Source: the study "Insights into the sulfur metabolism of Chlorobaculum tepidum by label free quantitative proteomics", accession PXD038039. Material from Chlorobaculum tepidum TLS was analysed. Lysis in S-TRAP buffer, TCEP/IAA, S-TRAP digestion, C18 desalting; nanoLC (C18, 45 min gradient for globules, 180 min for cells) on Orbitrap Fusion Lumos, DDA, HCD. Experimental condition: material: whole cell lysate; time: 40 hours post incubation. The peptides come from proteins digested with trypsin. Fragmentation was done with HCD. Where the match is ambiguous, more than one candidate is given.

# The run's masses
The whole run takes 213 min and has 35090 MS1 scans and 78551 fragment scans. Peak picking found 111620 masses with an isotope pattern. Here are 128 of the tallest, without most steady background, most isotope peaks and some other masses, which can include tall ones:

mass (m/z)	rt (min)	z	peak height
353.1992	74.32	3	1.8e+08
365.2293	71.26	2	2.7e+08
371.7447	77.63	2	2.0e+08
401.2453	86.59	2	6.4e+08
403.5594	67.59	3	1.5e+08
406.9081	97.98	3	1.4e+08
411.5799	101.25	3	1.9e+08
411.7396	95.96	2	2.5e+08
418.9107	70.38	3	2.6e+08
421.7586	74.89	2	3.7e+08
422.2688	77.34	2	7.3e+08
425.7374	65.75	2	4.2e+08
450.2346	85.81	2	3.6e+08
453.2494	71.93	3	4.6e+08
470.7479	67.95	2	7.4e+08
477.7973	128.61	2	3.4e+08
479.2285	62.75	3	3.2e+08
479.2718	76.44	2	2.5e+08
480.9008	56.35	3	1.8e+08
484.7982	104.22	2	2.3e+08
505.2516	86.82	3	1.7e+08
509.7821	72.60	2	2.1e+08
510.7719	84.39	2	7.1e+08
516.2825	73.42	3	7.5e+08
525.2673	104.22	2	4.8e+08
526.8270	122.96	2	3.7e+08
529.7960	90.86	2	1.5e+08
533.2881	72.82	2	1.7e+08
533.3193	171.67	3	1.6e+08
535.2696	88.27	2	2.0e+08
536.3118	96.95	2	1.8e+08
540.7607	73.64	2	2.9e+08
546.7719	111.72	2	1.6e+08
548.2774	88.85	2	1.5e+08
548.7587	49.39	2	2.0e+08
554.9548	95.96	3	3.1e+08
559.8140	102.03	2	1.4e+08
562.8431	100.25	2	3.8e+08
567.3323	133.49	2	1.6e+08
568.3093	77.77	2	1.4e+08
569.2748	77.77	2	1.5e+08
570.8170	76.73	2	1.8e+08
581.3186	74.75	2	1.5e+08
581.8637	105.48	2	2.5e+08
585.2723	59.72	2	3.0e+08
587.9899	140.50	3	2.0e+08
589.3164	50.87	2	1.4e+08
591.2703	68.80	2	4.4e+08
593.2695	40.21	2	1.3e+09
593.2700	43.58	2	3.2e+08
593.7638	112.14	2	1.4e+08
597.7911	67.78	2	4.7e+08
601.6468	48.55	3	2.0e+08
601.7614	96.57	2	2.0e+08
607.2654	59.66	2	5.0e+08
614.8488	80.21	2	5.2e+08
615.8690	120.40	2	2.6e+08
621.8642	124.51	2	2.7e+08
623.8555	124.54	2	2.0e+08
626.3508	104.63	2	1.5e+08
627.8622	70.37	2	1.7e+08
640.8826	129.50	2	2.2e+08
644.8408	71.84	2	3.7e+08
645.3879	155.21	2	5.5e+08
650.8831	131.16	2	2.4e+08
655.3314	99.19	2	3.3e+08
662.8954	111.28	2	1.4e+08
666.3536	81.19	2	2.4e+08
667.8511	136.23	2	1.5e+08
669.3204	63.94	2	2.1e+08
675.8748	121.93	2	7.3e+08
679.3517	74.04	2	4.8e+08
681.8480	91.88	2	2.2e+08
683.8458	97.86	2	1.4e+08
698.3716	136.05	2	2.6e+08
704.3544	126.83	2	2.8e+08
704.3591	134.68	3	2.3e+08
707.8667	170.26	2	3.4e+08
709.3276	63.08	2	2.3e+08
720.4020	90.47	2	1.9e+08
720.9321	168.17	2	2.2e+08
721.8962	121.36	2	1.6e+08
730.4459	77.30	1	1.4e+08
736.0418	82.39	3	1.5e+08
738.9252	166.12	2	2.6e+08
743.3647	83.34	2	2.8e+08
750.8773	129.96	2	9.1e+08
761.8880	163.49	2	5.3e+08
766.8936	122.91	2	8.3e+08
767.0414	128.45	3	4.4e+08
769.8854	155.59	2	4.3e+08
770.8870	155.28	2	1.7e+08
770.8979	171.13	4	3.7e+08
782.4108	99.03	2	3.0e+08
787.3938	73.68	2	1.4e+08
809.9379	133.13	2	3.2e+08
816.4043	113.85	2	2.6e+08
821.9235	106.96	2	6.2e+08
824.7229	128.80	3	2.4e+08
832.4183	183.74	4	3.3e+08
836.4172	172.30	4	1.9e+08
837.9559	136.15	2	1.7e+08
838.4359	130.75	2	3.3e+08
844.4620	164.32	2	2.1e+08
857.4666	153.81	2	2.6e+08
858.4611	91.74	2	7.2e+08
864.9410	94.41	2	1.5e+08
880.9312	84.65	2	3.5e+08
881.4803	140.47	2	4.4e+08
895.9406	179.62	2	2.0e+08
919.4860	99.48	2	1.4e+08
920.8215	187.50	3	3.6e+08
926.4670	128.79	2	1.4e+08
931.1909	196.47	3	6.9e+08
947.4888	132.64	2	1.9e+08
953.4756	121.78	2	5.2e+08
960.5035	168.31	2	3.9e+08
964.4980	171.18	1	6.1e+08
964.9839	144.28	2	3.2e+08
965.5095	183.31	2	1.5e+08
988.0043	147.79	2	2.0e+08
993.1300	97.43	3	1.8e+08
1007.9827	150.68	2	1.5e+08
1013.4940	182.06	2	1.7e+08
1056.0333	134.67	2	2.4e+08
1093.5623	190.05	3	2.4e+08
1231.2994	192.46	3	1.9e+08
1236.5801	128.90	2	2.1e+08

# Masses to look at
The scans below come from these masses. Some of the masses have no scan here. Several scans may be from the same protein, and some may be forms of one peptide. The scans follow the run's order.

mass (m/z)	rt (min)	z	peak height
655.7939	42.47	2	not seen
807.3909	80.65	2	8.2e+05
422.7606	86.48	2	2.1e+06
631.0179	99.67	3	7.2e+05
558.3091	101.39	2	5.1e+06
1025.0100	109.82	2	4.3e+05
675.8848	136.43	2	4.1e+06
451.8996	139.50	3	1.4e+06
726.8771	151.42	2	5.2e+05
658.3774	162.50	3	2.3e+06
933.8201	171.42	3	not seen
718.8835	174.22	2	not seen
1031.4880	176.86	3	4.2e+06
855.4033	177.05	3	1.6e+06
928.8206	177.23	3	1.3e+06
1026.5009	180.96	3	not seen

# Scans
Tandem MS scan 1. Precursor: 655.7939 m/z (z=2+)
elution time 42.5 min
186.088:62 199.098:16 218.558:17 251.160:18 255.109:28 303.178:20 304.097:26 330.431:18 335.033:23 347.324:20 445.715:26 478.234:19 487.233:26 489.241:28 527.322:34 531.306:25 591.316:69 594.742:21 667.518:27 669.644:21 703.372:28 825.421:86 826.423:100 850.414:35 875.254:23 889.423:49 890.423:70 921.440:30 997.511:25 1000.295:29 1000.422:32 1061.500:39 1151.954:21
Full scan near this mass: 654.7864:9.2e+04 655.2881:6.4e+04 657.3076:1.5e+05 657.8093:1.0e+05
Best hit: NAGM(ox)AM(ox)TLGEQR
Certainty: almost certain
Ions assigned:
| m/z | ion |
|---|---|
| 303.178 | y2 |
| 489.241 | y4 |
| 703.372 | y6 |
| 850.414 | y7 |
| 921.440 | y8 |
| 186.088 | b2 |
| 1061.500 | y10-CH4SO |

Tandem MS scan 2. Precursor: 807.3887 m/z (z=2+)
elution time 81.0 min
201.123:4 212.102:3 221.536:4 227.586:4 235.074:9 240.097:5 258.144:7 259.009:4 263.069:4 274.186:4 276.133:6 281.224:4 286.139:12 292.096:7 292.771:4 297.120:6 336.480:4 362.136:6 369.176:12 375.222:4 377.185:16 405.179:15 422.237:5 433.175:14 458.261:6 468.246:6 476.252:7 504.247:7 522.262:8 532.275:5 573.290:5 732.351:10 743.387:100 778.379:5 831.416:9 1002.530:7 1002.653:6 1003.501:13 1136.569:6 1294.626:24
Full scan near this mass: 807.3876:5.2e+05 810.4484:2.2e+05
Best hit: no peptide assigned

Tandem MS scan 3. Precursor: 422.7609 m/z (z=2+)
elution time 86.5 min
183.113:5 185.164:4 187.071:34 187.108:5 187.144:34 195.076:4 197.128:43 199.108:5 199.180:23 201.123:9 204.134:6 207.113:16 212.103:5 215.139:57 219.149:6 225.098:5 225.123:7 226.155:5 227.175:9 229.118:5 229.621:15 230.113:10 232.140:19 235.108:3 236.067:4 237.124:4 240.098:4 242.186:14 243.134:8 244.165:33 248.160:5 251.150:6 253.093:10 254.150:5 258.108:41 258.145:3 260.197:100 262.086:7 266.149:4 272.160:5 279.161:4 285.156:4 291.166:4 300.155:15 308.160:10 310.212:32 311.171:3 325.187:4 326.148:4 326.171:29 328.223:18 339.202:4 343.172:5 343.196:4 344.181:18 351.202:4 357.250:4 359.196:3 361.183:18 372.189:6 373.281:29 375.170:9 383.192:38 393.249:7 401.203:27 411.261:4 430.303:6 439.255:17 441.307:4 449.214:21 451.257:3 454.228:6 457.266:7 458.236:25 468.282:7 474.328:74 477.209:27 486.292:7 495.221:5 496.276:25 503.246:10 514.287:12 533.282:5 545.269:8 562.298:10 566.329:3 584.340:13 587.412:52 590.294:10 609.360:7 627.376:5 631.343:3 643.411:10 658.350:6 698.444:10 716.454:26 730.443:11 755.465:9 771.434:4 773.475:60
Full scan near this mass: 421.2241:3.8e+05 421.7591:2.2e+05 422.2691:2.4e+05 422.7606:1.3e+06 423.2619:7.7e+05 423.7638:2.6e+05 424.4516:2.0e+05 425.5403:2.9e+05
Best hit: AGEITILK
Certainty: almost certain
Ions assigned:
| m/z | ion |
|---|---|
| 260.197 | y2 |
| 373.281 | y3 |
| 474.328 | y4 |
| 587.412 | y5 |
| 716.454 | y6 |
| 773.475 | y7 |
| 258.108 | b3 |
| 242.186 | y2-H2O |
| 698.444 | y6-H2O |
| 755.465 | y7-H2O |
| 240.098 | b3-H2O |
| 454.228 | b5-H2O |
| 230.113 | a3 |
| 300.155 | GEI internal |
| 310.212 | ITI-H2O internal |
| 326.171 | EIT-H2O internal |
| 328.223 | ITI internal |
| 344.181 | EIT internal |
| 401.203 | GEIT internal |
| 441.307 | ITIL internal |
| 457.266 | EITI internal |

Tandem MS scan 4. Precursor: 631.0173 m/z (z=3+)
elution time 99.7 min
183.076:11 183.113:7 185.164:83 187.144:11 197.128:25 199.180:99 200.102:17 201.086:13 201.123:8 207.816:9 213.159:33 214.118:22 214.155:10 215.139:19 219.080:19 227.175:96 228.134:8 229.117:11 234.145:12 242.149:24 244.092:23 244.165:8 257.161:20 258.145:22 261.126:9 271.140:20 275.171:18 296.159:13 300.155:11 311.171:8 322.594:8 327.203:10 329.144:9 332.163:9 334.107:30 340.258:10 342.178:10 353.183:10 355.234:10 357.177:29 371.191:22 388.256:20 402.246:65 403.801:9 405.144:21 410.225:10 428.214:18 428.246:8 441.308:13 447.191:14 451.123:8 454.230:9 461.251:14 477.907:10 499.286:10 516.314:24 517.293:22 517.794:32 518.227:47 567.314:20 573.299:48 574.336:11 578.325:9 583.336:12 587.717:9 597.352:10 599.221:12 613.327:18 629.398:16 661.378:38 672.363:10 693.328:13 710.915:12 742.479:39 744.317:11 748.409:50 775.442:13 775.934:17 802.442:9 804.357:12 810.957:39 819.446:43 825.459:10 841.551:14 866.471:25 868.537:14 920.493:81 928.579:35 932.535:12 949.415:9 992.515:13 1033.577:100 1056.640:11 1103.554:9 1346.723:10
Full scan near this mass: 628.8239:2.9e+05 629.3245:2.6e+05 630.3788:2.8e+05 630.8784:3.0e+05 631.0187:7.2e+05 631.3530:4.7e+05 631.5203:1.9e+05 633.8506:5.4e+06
Best hit: AAQAEINHQSVLLQIQK
Certainty: almost certain
Ions assigned:
| m/z | ion |
|---|---|
| 275.171 | y2 |
| 388.256 | y3 |
| 516.314 | y4 |
| 629.398 | y5 |
| 742.479 | y6 |
| 841.551 | y7 |
| 928.579 | y8 |
| 1056.640 | y9 |
| 597.352 | y10 2+ |
| 710.915 | y12 2+ |
| 775.442 | y13 2+ |
| 810.957 | y14 2+ |
| 271.140 | b3 |
| 342.178 | b4 |
| 257.161 | y2-H2O |
| 258.145 | y2-NH3 |
| 499.286 | y4-NH3 |
| 802.442 | y14-NH3 2+ |
| 866.471 | y15-NH3 2+ |

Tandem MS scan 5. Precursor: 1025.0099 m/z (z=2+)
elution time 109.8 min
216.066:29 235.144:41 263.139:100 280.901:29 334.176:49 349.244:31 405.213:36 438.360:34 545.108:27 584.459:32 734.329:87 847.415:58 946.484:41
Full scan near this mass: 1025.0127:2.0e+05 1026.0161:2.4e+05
Best hit: VYAANSPSEAIVIAEENSGK
Certainty: highly likely
Ions assigned:
| m/z | ion |
|---|---|
| 734.329 | y7 |
| 847.415 | y8 |
| 946.484 | y9 |
| 263.139 | b2 |
| 334.176 | b3 |
| 405.213 | b4 |
| 235.144 | a2 |

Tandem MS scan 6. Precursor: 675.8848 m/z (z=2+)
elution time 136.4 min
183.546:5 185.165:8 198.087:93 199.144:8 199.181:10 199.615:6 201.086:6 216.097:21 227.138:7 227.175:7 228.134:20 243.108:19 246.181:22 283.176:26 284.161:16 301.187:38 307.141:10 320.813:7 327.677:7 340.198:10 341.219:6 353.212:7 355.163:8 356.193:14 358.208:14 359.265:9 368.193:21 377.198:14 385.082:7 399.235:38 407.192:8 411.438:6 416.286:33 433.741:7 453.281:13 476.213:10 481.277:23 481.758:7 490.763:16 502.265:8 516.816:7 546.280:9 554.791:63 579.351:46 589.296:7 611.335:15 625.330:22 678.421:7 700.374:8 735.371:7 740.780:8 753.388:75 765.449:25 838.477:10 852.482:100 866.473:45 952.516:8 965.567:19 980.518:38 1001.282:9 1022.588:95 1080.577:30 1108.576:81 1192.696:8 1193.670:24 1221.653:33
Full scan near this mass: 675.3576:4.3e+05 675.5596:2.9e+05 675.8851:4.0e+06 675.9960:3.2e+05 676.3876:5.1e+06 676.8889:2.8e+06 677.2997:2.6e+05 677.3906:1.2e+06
Best hit: GTGLGLSSVYGIVK
Certainty: almost certain
Ions assigned:
| m/z | ion |
|---|---|
| 246.181 | y2 |
| 359.265 | y3 |
| 416.286 | y4 |
| 579.351 | y5 |
| 678.421 | y6 |
| 765.449 | y7 |
| 852.482 | y8 |
| 965.567 | y9 |
| 1022.588 | y10 |
| 1192.696 | y12 |
| 216.097 | b3 |
| 198.087 | b3-H2O |
| 368.193 | b5-H2O |
| 481.277 | b6-H2O |
| 228.134 | GLG internal |
| 341.219 | GLGL internal |
| 407.192 | SVYG internal |

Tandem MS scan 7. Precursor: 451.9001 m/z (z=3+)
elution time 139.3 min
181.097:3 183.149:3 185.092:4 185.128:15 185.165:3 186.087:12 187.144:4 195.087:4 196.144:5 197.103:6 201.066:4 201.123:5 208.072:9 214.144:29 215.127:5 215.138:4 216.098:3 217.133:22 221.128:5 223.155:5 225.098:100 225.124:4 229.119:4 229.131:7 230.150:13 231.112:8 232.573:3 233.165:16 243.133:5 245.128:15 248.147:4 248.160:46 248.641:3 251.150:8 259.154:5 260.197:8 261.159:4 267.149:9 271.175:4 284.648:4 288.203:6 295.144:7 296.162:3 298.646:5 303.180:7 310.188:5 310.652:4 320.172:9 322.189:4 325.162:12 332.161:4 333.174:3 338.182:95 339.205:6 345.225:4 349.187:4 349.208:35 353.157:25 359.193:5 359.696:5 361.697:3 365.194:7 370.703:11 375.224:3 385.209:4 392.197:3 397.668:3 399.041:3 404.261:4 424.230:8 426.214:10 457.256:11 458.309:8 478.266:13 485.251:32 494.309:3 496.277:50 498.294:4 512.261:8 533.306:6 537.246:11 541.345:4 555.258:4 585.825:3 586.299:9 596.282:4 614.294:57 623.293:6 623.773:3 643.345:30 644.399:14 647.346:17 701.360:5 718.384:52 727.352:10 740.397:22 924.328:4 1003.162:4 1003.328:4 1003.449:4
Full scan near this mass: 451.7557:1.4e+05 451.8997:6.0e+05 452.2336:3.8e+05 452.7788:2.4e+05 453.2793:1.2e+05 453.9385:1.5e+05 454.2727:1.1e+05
Best hit: SHIFEPFFTTK
Certainty: almost certain
Ions assigned:
| m/z | ion |
|---|---|
| 248.160 | y2 |
| 349.208 | y3 |
| 496.277 | y4 |
| 248.641 | y4 2+ |
| 643.345 | y5 |
| 740.397 | y6 |
| 370.703 | y6 2+ |
| 225.098 | b2 |
| 338.182 | b3 |
| 485.251 | b4 |
| 614.294 | b5 |
| 230.150 | y2-H2O |
| 478.266 | y4-H2O |
| 361.697 | y6-H2O 2+ |
| 320.172 | b3-H2O |
| 596.282 | b5-H2O |
| 298.646 | b5-H2O 2+ |
| 197.103 | a2 |
| 310.188 | a3 |
| 457.256 | a4 |
| 586.299 | a5 |
| 217.133 | PF-CO internal |
| 223.155 | HI-CO internal |
| 233.165 | IF-CO internal |
| 245.128 | PF internal |
| 251.150 | HI internal |
| 261.159 | IF internal |
| 267.149 | FF-CO internal |
| 295.144 | FF internal |
| 392.197 | PFF internal |

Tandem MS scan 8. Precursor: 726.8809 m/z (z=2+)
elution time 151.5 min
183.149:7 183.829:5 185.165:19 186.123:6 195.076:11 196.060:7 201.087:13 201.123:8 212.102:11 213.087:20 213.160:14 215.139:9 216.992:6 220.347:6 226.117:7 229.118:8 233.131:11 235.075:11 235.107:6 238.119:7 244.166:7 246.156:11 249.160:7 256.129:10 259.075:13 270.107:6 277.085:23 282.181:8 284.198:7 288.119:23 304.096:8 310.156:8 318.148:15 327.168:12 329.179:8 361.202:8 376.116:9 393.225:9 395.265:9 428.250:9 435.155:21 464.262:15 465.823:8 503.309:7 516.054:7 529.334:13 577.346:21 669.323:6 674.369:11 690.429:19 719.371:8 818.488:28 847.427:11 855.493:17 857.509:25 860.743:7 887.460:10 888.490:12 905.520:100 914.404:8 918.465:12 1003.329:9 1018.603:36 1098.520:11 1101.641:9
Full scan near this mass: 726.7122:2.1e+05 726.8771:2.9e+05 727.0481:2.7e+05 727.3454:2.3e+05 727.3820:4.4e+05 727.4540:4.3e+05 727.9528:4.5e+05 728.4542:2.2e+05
Best hit: SAEM(ox)ISQLLAFAR
Certainty: almost certain
Ions assigned:
| m/z | ion |
|---|---|
| 246.156 | y2 |
| 393.225 | y3 |
| 464.262 | y4 |
| 577.346 | y5 |
| 690.429 | y6 |
| 818.488 | y7 |
| 905.520 | y8 |
| 1018.603 | y9 |
| 288.119 | b3 |
| 435.155 | b4 |
| 888.490 | y8-NH3 |
| 1101.641 | y10-CH4SO |
| 270.107 | b3-H2O |
| 329.179 | ISQ internal |
Looks chimeric with: M(ox)AVIELVDYAEAPSAAPVVSK (3+), giving b3 318.148, y5 529.334, y9 855.493, b8 887.460

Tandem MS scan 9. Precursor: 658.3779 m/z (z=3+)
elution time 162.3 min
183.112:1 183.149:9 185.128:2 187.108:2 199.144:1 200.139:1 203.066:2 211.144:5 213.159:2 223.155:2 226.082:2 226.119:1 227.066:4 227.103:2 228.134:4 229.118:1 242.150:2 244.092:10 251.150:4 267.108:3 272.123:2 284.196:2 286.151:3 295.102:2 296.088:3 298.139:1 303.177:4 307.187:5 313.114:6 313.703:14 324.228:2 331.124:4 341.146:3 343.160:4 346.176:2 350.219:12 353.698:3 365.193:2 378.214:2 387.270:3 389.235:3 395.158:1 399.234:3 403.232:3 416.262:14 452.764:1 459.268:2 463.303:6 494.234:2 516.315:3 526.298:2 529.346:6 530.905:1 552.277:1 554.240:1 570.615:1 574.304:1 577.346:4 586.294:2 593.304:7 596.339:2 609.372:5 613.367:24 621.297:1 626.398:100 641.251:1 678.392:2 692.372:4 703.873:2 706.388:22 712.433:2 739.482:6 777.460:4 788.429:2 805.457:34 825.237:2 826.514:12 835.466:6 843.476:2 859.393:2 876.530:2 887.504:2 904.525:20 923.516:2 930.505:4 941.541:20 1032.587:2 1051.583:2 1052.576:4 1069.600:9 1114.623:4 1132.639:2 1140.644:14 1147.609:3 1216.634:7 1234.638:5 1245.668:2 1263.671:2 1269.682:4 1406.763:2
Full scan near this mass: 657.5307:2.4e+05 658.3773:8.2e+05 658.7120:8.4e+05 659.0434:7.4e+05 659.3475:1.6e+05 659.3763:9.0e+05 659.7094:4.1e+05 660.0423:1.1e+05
Best hit: LVHINEVVQDSLPILQR
Certainty: almost certain
Ions assigned:
| m/z | ion |
|---|---|
| 303.177 | y2 |
| 416.262 | y3 |
| 529.346 | y4 |
| 626.398 | y5 |
| 313.703 | y5 2+ |
| 739.482 | y6 |
| 826.514 | y7 |
| 941.541 | y8 |
| 1069.600 | y9 |
| 213.159 | b2 |
| 350.219 | b3 |
| 463.303 | b4 |
| 577.346 | b5 |
| 706.388 | b6 |
| 353.698 | b6 2+ |
| 805.457 | b7 |
| 403.232 | b7 2+ |
| 904.525 | b8 |
| 452.764 | b8 2+ |
| 1032.587 | b9 |
| 1147.609 | b10 |
| 574.304 | b10 2+ |
| 1234.638 | b11 |
| 286.151 | y2-NH3 |
| 399.234 | y3-NH3 |
| 609.372 | y5-NH3 |
| 1051.583 | y9-H2O |
| 1052.576 | y9-NH3 |
| 526.298 | y9-H2O 2+ |
| 788.429 | b7-NH3 |
| 887.504 | b8-NH3 |
| 1216.634 | b11-H2O |
| 678.392 | a6 |
| 777.460 | a7 |
| 876.530 | a8 |
| 183.149 | LP-CO internal |
| 199.144 | VV internal |
| 200.139 | IN-CO internal |
| 203.066 | DS internal |
| 211.144 | LP internal |
| 223.155 | HI-CO internal |
| 226.082 | NE-H2O internal |
| 228.134 | IN internal |
| 229.118 | EV internal |
| 242.150 | LQ internal |
| 244.092 | NE internal |
| 251.150 | HI internal |
| 313.114 | QDS-H2O internal |
| 324.228 | LPI internal |
| 331.124 | QDS internal |
| 343.160 | NEV internal |
| 365.193 | HIN internal |
| 494.234 | HINE internal |
Looks chimeric with: VALATIHEPLSMVPELVR (3+), giving b3 284.196, y3 387.270, y4 516.315, y5 613.367, y6 712.433, b8 835.466, y7 843.476, y8 930.505, b11 1132.639, y10 1140.644, b12 1263.671, y11 1269.682

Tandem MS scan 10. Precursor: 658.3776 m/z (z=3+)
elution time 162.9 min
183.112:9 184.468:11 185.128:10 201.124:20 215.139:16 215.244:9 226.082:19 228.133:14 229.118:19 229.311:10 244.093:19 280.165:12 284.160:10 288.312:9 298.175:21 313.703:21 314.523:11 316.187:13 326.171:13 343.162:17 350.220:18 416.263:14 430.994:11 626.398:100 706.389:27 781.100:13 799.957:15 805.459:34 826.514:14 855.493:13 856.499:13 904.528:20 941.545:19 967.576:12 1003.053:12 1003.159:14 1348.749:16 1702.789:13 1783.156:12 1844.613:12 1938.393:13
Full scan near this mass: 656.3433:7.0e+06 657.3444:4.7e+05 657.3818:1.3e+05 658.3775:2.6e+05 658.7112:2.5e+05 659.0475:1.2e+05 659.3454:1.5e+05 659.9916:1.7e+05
The same precursor as scan 9. Shared peaks include scan 9's b6, b7, b8, y3, y5, y5 2+, y7 and y8.
Best hit: LVHINEVVQDSLPILQR
Certainty: almost certain
Ions assigned:
| m/z | ion |
|---|---|
| 416.263 | y3 |
| 626.398 | y5 |
| 313.703 | y5 2+ |
| 826.514 | y7 |
| 941.545 | y8 |
| 350.220 | b3 |
| 706.389 | b6 |
| 805.459 | b7 |
| 904.528 | b8 |
| 280.165 | SLP-H2O internal |
| 298.175 | SLP internal |
| 343.162 | NEV internal |

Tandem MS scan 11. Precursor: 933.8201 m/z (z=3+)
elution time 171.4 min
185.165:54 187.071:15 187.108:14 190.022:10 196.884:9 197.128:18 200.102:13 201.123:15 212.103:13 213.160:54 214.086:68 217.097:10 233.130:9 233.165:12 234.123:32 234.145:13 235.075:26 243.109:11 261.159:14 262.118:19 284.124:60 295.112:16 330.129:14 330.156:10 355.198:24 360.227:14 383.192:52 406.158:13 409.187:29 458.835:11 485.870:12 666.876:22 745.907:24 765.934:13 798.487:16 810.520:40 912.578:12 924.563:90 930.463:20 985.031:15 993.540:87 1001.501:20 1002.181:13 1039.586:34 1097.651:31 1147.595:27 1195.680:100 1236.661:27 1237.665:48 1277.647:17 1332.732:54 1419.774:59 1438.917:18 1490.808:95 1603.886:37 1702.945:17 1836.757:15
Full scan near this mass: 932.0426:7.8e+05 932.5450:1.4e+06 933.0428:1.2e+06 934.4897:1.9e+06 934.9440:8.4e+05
Best hit: VLFM(ox)SGYPADVIASHGVDNPLVNVIR
Certainty: highly likely
Ions assigned:
| m/z | ion |
|---|---|
| 810.520 | y7 |
| 924.563 | y8 |
| 1039.586 | y9 |
| 1195.680 | y11 |
| 1332.732 | y12 |
| 666.876 | y12 2+ |
| 1419.774 | y13 |
| 1490.808 | y14 |
| 745.907 | y14 2+ |
| 1603.886 | y15 |
| 1702.945 | y16 |
| 993.540 | y19 2+ |
| 213.160 | b2 |
| 360.227 | b3 |
| 985.031 | y19-NH3 2+ |
| 185.165 | a2 |
| 187.071 | AD internal |
| 212.103 | NP internal |
| 233.165 | LF-CO internal |
| 235.075 | M(ox)S internal |
| 261.159 | LF internal |
| 284.124 | PAD internal |
| 295.112 | FM(ox) internal |
| 383.192 | PADV internal |

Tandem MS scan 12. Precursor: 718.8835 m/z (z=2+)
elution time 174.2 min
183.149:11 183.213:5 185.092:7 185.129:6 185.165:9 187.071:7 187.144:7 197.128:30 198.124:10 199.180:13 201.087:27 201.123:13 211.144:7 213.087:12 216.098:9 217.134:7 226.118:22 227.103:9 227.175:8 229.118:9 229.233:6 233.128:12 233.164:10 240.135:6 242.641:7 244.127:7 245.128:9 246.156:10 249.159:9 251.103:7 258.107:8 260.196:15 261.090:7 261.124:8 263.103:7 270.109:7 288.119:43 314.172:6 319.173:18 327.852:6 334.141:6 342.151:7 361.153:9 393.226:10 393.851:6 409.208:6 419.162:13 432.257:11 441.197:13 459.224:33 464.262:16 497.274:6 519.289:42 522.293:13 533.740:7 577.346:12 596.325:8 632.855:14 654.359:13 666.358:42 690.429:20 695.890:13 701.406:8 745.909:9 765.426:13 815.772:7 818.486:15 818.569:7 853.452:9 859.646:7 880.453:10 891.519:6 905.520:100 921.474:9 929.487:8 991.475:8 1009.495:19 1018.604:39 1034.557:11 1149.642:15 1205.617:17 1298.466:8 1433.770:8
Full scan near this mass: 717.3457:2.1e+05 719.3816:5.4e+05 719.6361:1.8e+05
Relative to scan 8, the neutral mass is about 15.99 Da lighter. The peaks in common include scan 8's y2, y3, y4, y5, y6, y7, y8 and y9. Moved by the same mass: that scan's b4 to 419.162.
Best hit: SAEMISQLLAFAR
Certainty: almost certain
Ions assigned:
| m/z | ion |
|---|---|
| 246.156 | y2 |
| 393.226 | y3 |
| 464.262 | y4 |
| 577.346 | y5 |
| 690.429 | y6 |
| 818.486 | y7 |
| 905.520 | y8 |
| 1018.604 | y9 |
| 1149.642 | y10 |
| 288.119 | b3 |
| 419.162 | b4 |
| 666.358 | y12-H2O 2+ |
| 270.109 | b3-H2O |

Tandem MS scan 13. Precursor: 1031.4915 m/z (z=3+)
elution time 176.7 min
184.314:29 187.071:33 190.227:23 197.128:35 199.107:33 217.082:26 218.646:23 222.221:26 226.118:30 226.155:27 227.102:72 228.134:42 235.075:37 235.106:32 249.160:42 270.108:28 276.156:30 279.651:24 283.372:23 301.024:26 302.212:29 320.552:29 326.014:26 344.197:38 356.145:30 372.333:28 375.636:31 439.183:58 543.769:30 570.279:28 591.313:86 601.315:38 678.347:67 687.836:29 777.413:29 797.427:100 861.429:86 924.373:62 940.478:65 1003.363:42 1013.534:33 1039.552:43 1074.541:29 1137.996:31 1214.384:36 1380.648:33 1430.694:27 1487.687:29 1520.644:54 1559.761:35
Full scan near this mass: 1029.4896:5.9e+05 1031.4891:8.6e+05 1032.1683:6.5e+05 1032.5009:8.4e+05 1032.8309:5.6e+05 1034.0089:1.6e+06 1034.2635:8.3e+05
Best hit: SM(ox)FEQADVPVFITDTDGALVYVSPAFEK
Certainty: highly likely
Ions assigned:
| m/z | ion |
|---|---|
| 276.156 | y2 |
| 591.313 | y5 |
| 678.347 | y6 |
| 777.413 | y7 |
| 940.478 | y8 |
| 1039.552 | y9 |
| 235.075 | b2 |
| 924.373 | b8 |
| 1380.648 | b12 |
| 344.197 | PVF internal |

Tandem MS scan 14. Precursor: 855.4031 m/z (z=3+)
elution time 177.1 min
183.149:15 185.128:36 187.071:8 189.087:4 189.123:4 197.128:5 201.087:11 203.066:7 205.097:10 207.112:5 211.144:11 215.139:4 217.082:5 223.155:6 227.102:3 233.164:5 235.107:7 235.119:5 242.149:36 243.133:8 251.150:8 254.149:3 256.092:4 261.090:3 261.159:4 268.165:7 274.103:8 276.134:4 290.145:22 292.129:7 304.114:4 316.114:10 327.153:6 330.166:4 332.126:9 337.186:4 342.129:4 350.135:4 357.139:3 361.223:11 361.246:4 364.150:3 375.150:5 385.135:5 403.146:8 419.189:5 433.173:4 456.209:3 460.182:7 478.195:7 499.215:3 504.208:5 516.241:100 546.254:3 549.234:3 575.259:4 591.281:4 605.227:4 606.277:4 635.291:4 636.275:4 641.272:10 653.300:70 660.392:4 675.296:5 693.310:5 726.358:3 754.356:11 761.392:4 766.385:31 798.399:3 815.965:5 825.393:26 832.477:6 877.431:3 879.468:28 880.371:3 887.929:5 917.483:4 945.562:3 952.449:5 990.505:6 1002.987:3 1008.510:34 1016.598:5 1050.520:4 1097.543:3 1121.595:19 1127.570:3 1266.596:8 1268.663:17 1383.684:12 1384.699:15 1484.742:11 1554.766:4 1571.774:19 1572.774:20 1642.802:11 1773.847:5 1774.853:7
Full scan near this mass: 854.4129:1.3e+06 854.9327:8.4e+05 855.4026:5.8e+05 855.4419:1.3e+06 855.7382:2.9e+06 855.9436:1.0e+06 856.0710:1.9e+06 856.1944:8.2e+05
Best hit: IAGFSDAEMASTDFLELIHPEDR
Certainty: almost certain
Ions assigned:
| m/z | ion |
|---|---|
| 290.145 | y2 |
| 419.189 | y3 |
| 516.241 | y4 |
| 653.300 | y5 |
| 327.153 | y5 2+ |
| 766.385 | y6 |
| 879.468 | y7 |
| 1008.510 | y8 |
| 1121.595 | y9 |
| 1268.663 | y10 |
| 1383.684 | y11 |
| 1484.742 | y12 |
| 1571.774 | y13 |
| 1642.802 | y14 |
| 1773.847 | y15 |
| 185.128 | b2 |
| 242.149 | b3 |
| 591.281 | b6 |
| 499.215 | y4-NH3 |
| 635.291 | y5-H2O |
| 636.275 | y5-NH3 |
| 990.505 | y8-H2O |
| 187.071 | DA internal |
| 189.087 | ST internal |
| 201.087 | AE internal |
| 203.066 | SD internal |
| 205.097 | GF internal |
| 207.112 | FS-CO internal |
| 215.139 | LE-CO internal |
| 217.082 | TD internal |
| 223.155 | IH-CO internal |
| 227.102 | PE internal |
| 233.164 | FL-CO internal |
| 235.107 | FS internal |
| 235.119 | HP internal |
| 243.133 | LE internal |
| 251.150 | IH internal |
| 256.092 | SDA-H2O internal |
| 261.090 | EM internal |
| 261.159 | FL internal |
| 274.103 | SDA internal |
| 276.134 | AGF internal |
| 292.129 | GFS internal |
| 304.114 | STD internal |
| 316.114 | DAE internal |
| 332.126 | AEM internal |
| 342.129 | PED internal |
| 350.135 | FSD internal |
| 364.150 | TDF internal |
| 375.150 | ASTD internal |
| 403.146 | SDAE internal |
| 1384.699 | y11 M+1 |
| 1572.774 | y13 M+1 |
| 1774.853 | y15 M+1 |

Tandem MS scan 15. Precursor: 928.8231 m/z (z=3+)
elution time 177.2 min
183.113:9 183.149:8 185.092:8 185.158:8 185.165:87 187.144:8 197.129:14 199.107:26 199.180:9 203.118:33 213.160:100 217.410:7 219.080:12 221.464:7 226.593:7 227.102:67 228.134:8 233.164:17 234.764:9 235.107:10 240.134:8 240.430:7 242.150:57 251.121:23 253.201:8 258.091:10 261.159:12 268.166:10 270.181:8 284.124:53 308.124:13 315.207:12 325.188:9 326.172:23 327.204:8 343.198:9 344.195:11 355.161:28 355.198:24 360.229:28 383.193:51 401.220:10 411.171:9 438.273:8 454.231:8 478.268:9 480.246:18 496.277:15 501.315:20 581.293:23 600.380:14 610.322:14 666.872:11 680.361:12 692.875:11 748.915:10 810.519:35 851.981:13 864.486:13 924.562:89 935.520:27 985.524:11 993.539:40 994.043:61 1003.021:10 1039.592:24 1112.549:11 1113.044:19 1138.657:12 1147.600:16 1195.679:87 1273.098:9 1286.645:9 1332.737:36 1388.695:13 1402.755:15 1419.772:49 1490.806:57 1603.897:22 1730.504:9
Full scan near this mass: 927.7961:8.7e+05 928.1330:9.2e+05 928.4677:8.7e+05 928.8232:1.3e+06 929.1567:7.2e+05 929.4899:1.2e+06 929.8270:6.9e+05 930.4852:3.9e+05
Best hit: VLFMSGYPADVIASHGVDNPLVNVIR with an M+1 precursor
Certainty: almost certain
Ions assigned:
| m/z | ion |
|---|---|
| 501.315 | y4 |
| 600.380 | y5 |
| 810.519 | y7 |
| 924.562 | y8 |
| 1039.592 | y9 |
| 1138.657 | y10 |
| 1195.679 | y11 |
| 1332.737 | y12 |
| 666.872 | y12 2+ |
| 1419.772 | y13 |
| 1490.806 | y14 |
| 1603.897 | y15 |
| 851.981 | y16 2+ |
| 993.539 | y19 2+ |
| 213.160 | b2 |
| 360.229 | b3 |
| 1402.755 | y13-NH3 |
| 185.165 | a2 |
| 219.080 | MS internal |
| 233.164 | LF-CO internal |
| 261.159 | LF internal |
| 284.124 | PAD internal |
| 308.124 | SGY internal |
| 325.188 | NPL internal |
| 327.204 | LVN internal |
| 383.193 | PADV internal |
| 496.277 | PADVI internal |
| 994.043 | y19 2+ M+1 |

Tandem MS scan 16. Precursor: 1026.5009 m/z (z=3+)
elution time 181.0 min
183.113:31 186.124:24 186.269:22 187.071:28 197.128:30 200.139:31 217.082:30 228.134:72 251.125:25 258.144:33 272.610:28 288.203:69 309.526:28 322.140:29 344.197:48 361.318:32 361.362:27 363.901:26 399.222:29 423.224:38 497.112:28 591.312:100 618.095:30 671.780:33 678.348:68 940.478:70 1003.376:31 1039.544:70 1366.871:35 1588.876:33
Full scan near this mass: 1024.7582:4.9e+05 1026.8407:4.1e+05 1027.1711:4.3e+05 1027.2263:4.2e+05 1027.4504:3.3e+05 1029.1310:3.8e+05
Best hit: SMFEQADVPVFITDTDGALVYVSPAFEK with an M+1 precursor
Certainty: about even
Ions assigned:
| m/z | ion |
|---|---|
| 423.224 | y3 |
| 591.312 | y5 |
| 678.348 | y6 |
| 940.478 | y8 |
| 1039.544 | y9 |
| 258.144 | y2-H2O |
| 344.197 | PVF internal |

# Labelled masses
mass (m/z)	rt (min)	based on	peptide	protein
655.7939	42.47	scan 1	NAGM(ox)AM(ox)TLGEQR	histidine kinase (Q8KCL9)
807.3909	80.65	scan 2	unlabelled	-
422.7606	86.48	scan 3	AGEITILK	histidine kinase (Q8KCL9)
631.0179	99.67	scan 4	AAQAEINHQSVLLQIQK	histidine kinase (Q8KCL9)
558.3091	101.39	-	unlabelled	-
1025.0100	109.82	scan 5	VYAANSPSEAIVIAEENSGK	histidine kinase (Q8KCL9)
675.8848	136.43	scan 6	GTGLGLSSVYGIVK	histidine kinase (Q8KCL9)
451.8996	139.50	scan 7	SHIFEPFFTTK	histidine kinase (Q8KCL9)
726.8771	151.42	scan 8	SAEM(ox)ISQLLAFAR	histidine kinase (Q8KCL9)
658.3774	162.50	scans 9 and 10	LVHINEVVQDSLPILQR	histidine kinase (Q8KCL9)
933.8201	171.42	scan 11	VLFM(ox)SGYPADVIASHGVDNPLVNVIR	histidine kinase (Q8KCL9)
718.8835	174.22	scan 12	SAEMISQLLAFAR	histidine kinase (Q8KCL9)
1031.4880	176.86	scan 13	SM(ox)FEQADVPVFITDTDGALVYVSPAFEK	histidine kinase (Q8KCL9)
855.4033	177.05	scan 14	IAGFSDAEMASTDFLELIHPEDR	histidine kinase (Q8KCL9)
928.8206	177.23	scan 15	VLFMSGYPADVIASHGVDNPLVNVIR with an M+1 precursor	histidine kinase (Q8KCL9)
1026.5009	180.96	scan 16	SMFEQADVPVFITDTDGALVYVSPAFEK with an M+1 precursor (uncertain)	histidine kinase (Q8KCL9), if the peptide is right

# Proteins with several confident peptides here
- Scans 1, 3, 4, 5, 6, 7, 8, 9, 10, 11, 12, 13, 14 and 15: 11 peptides of histidine kinase (CT1396, Q8KCL9). These scans cover residues 47-69, 130-141, 144-171, 214-221, 420-436, 489-501, 509-525, 615-625, 630-643, 714-733 and 764-789 of its 808 residues. Scan 16 may belong here too.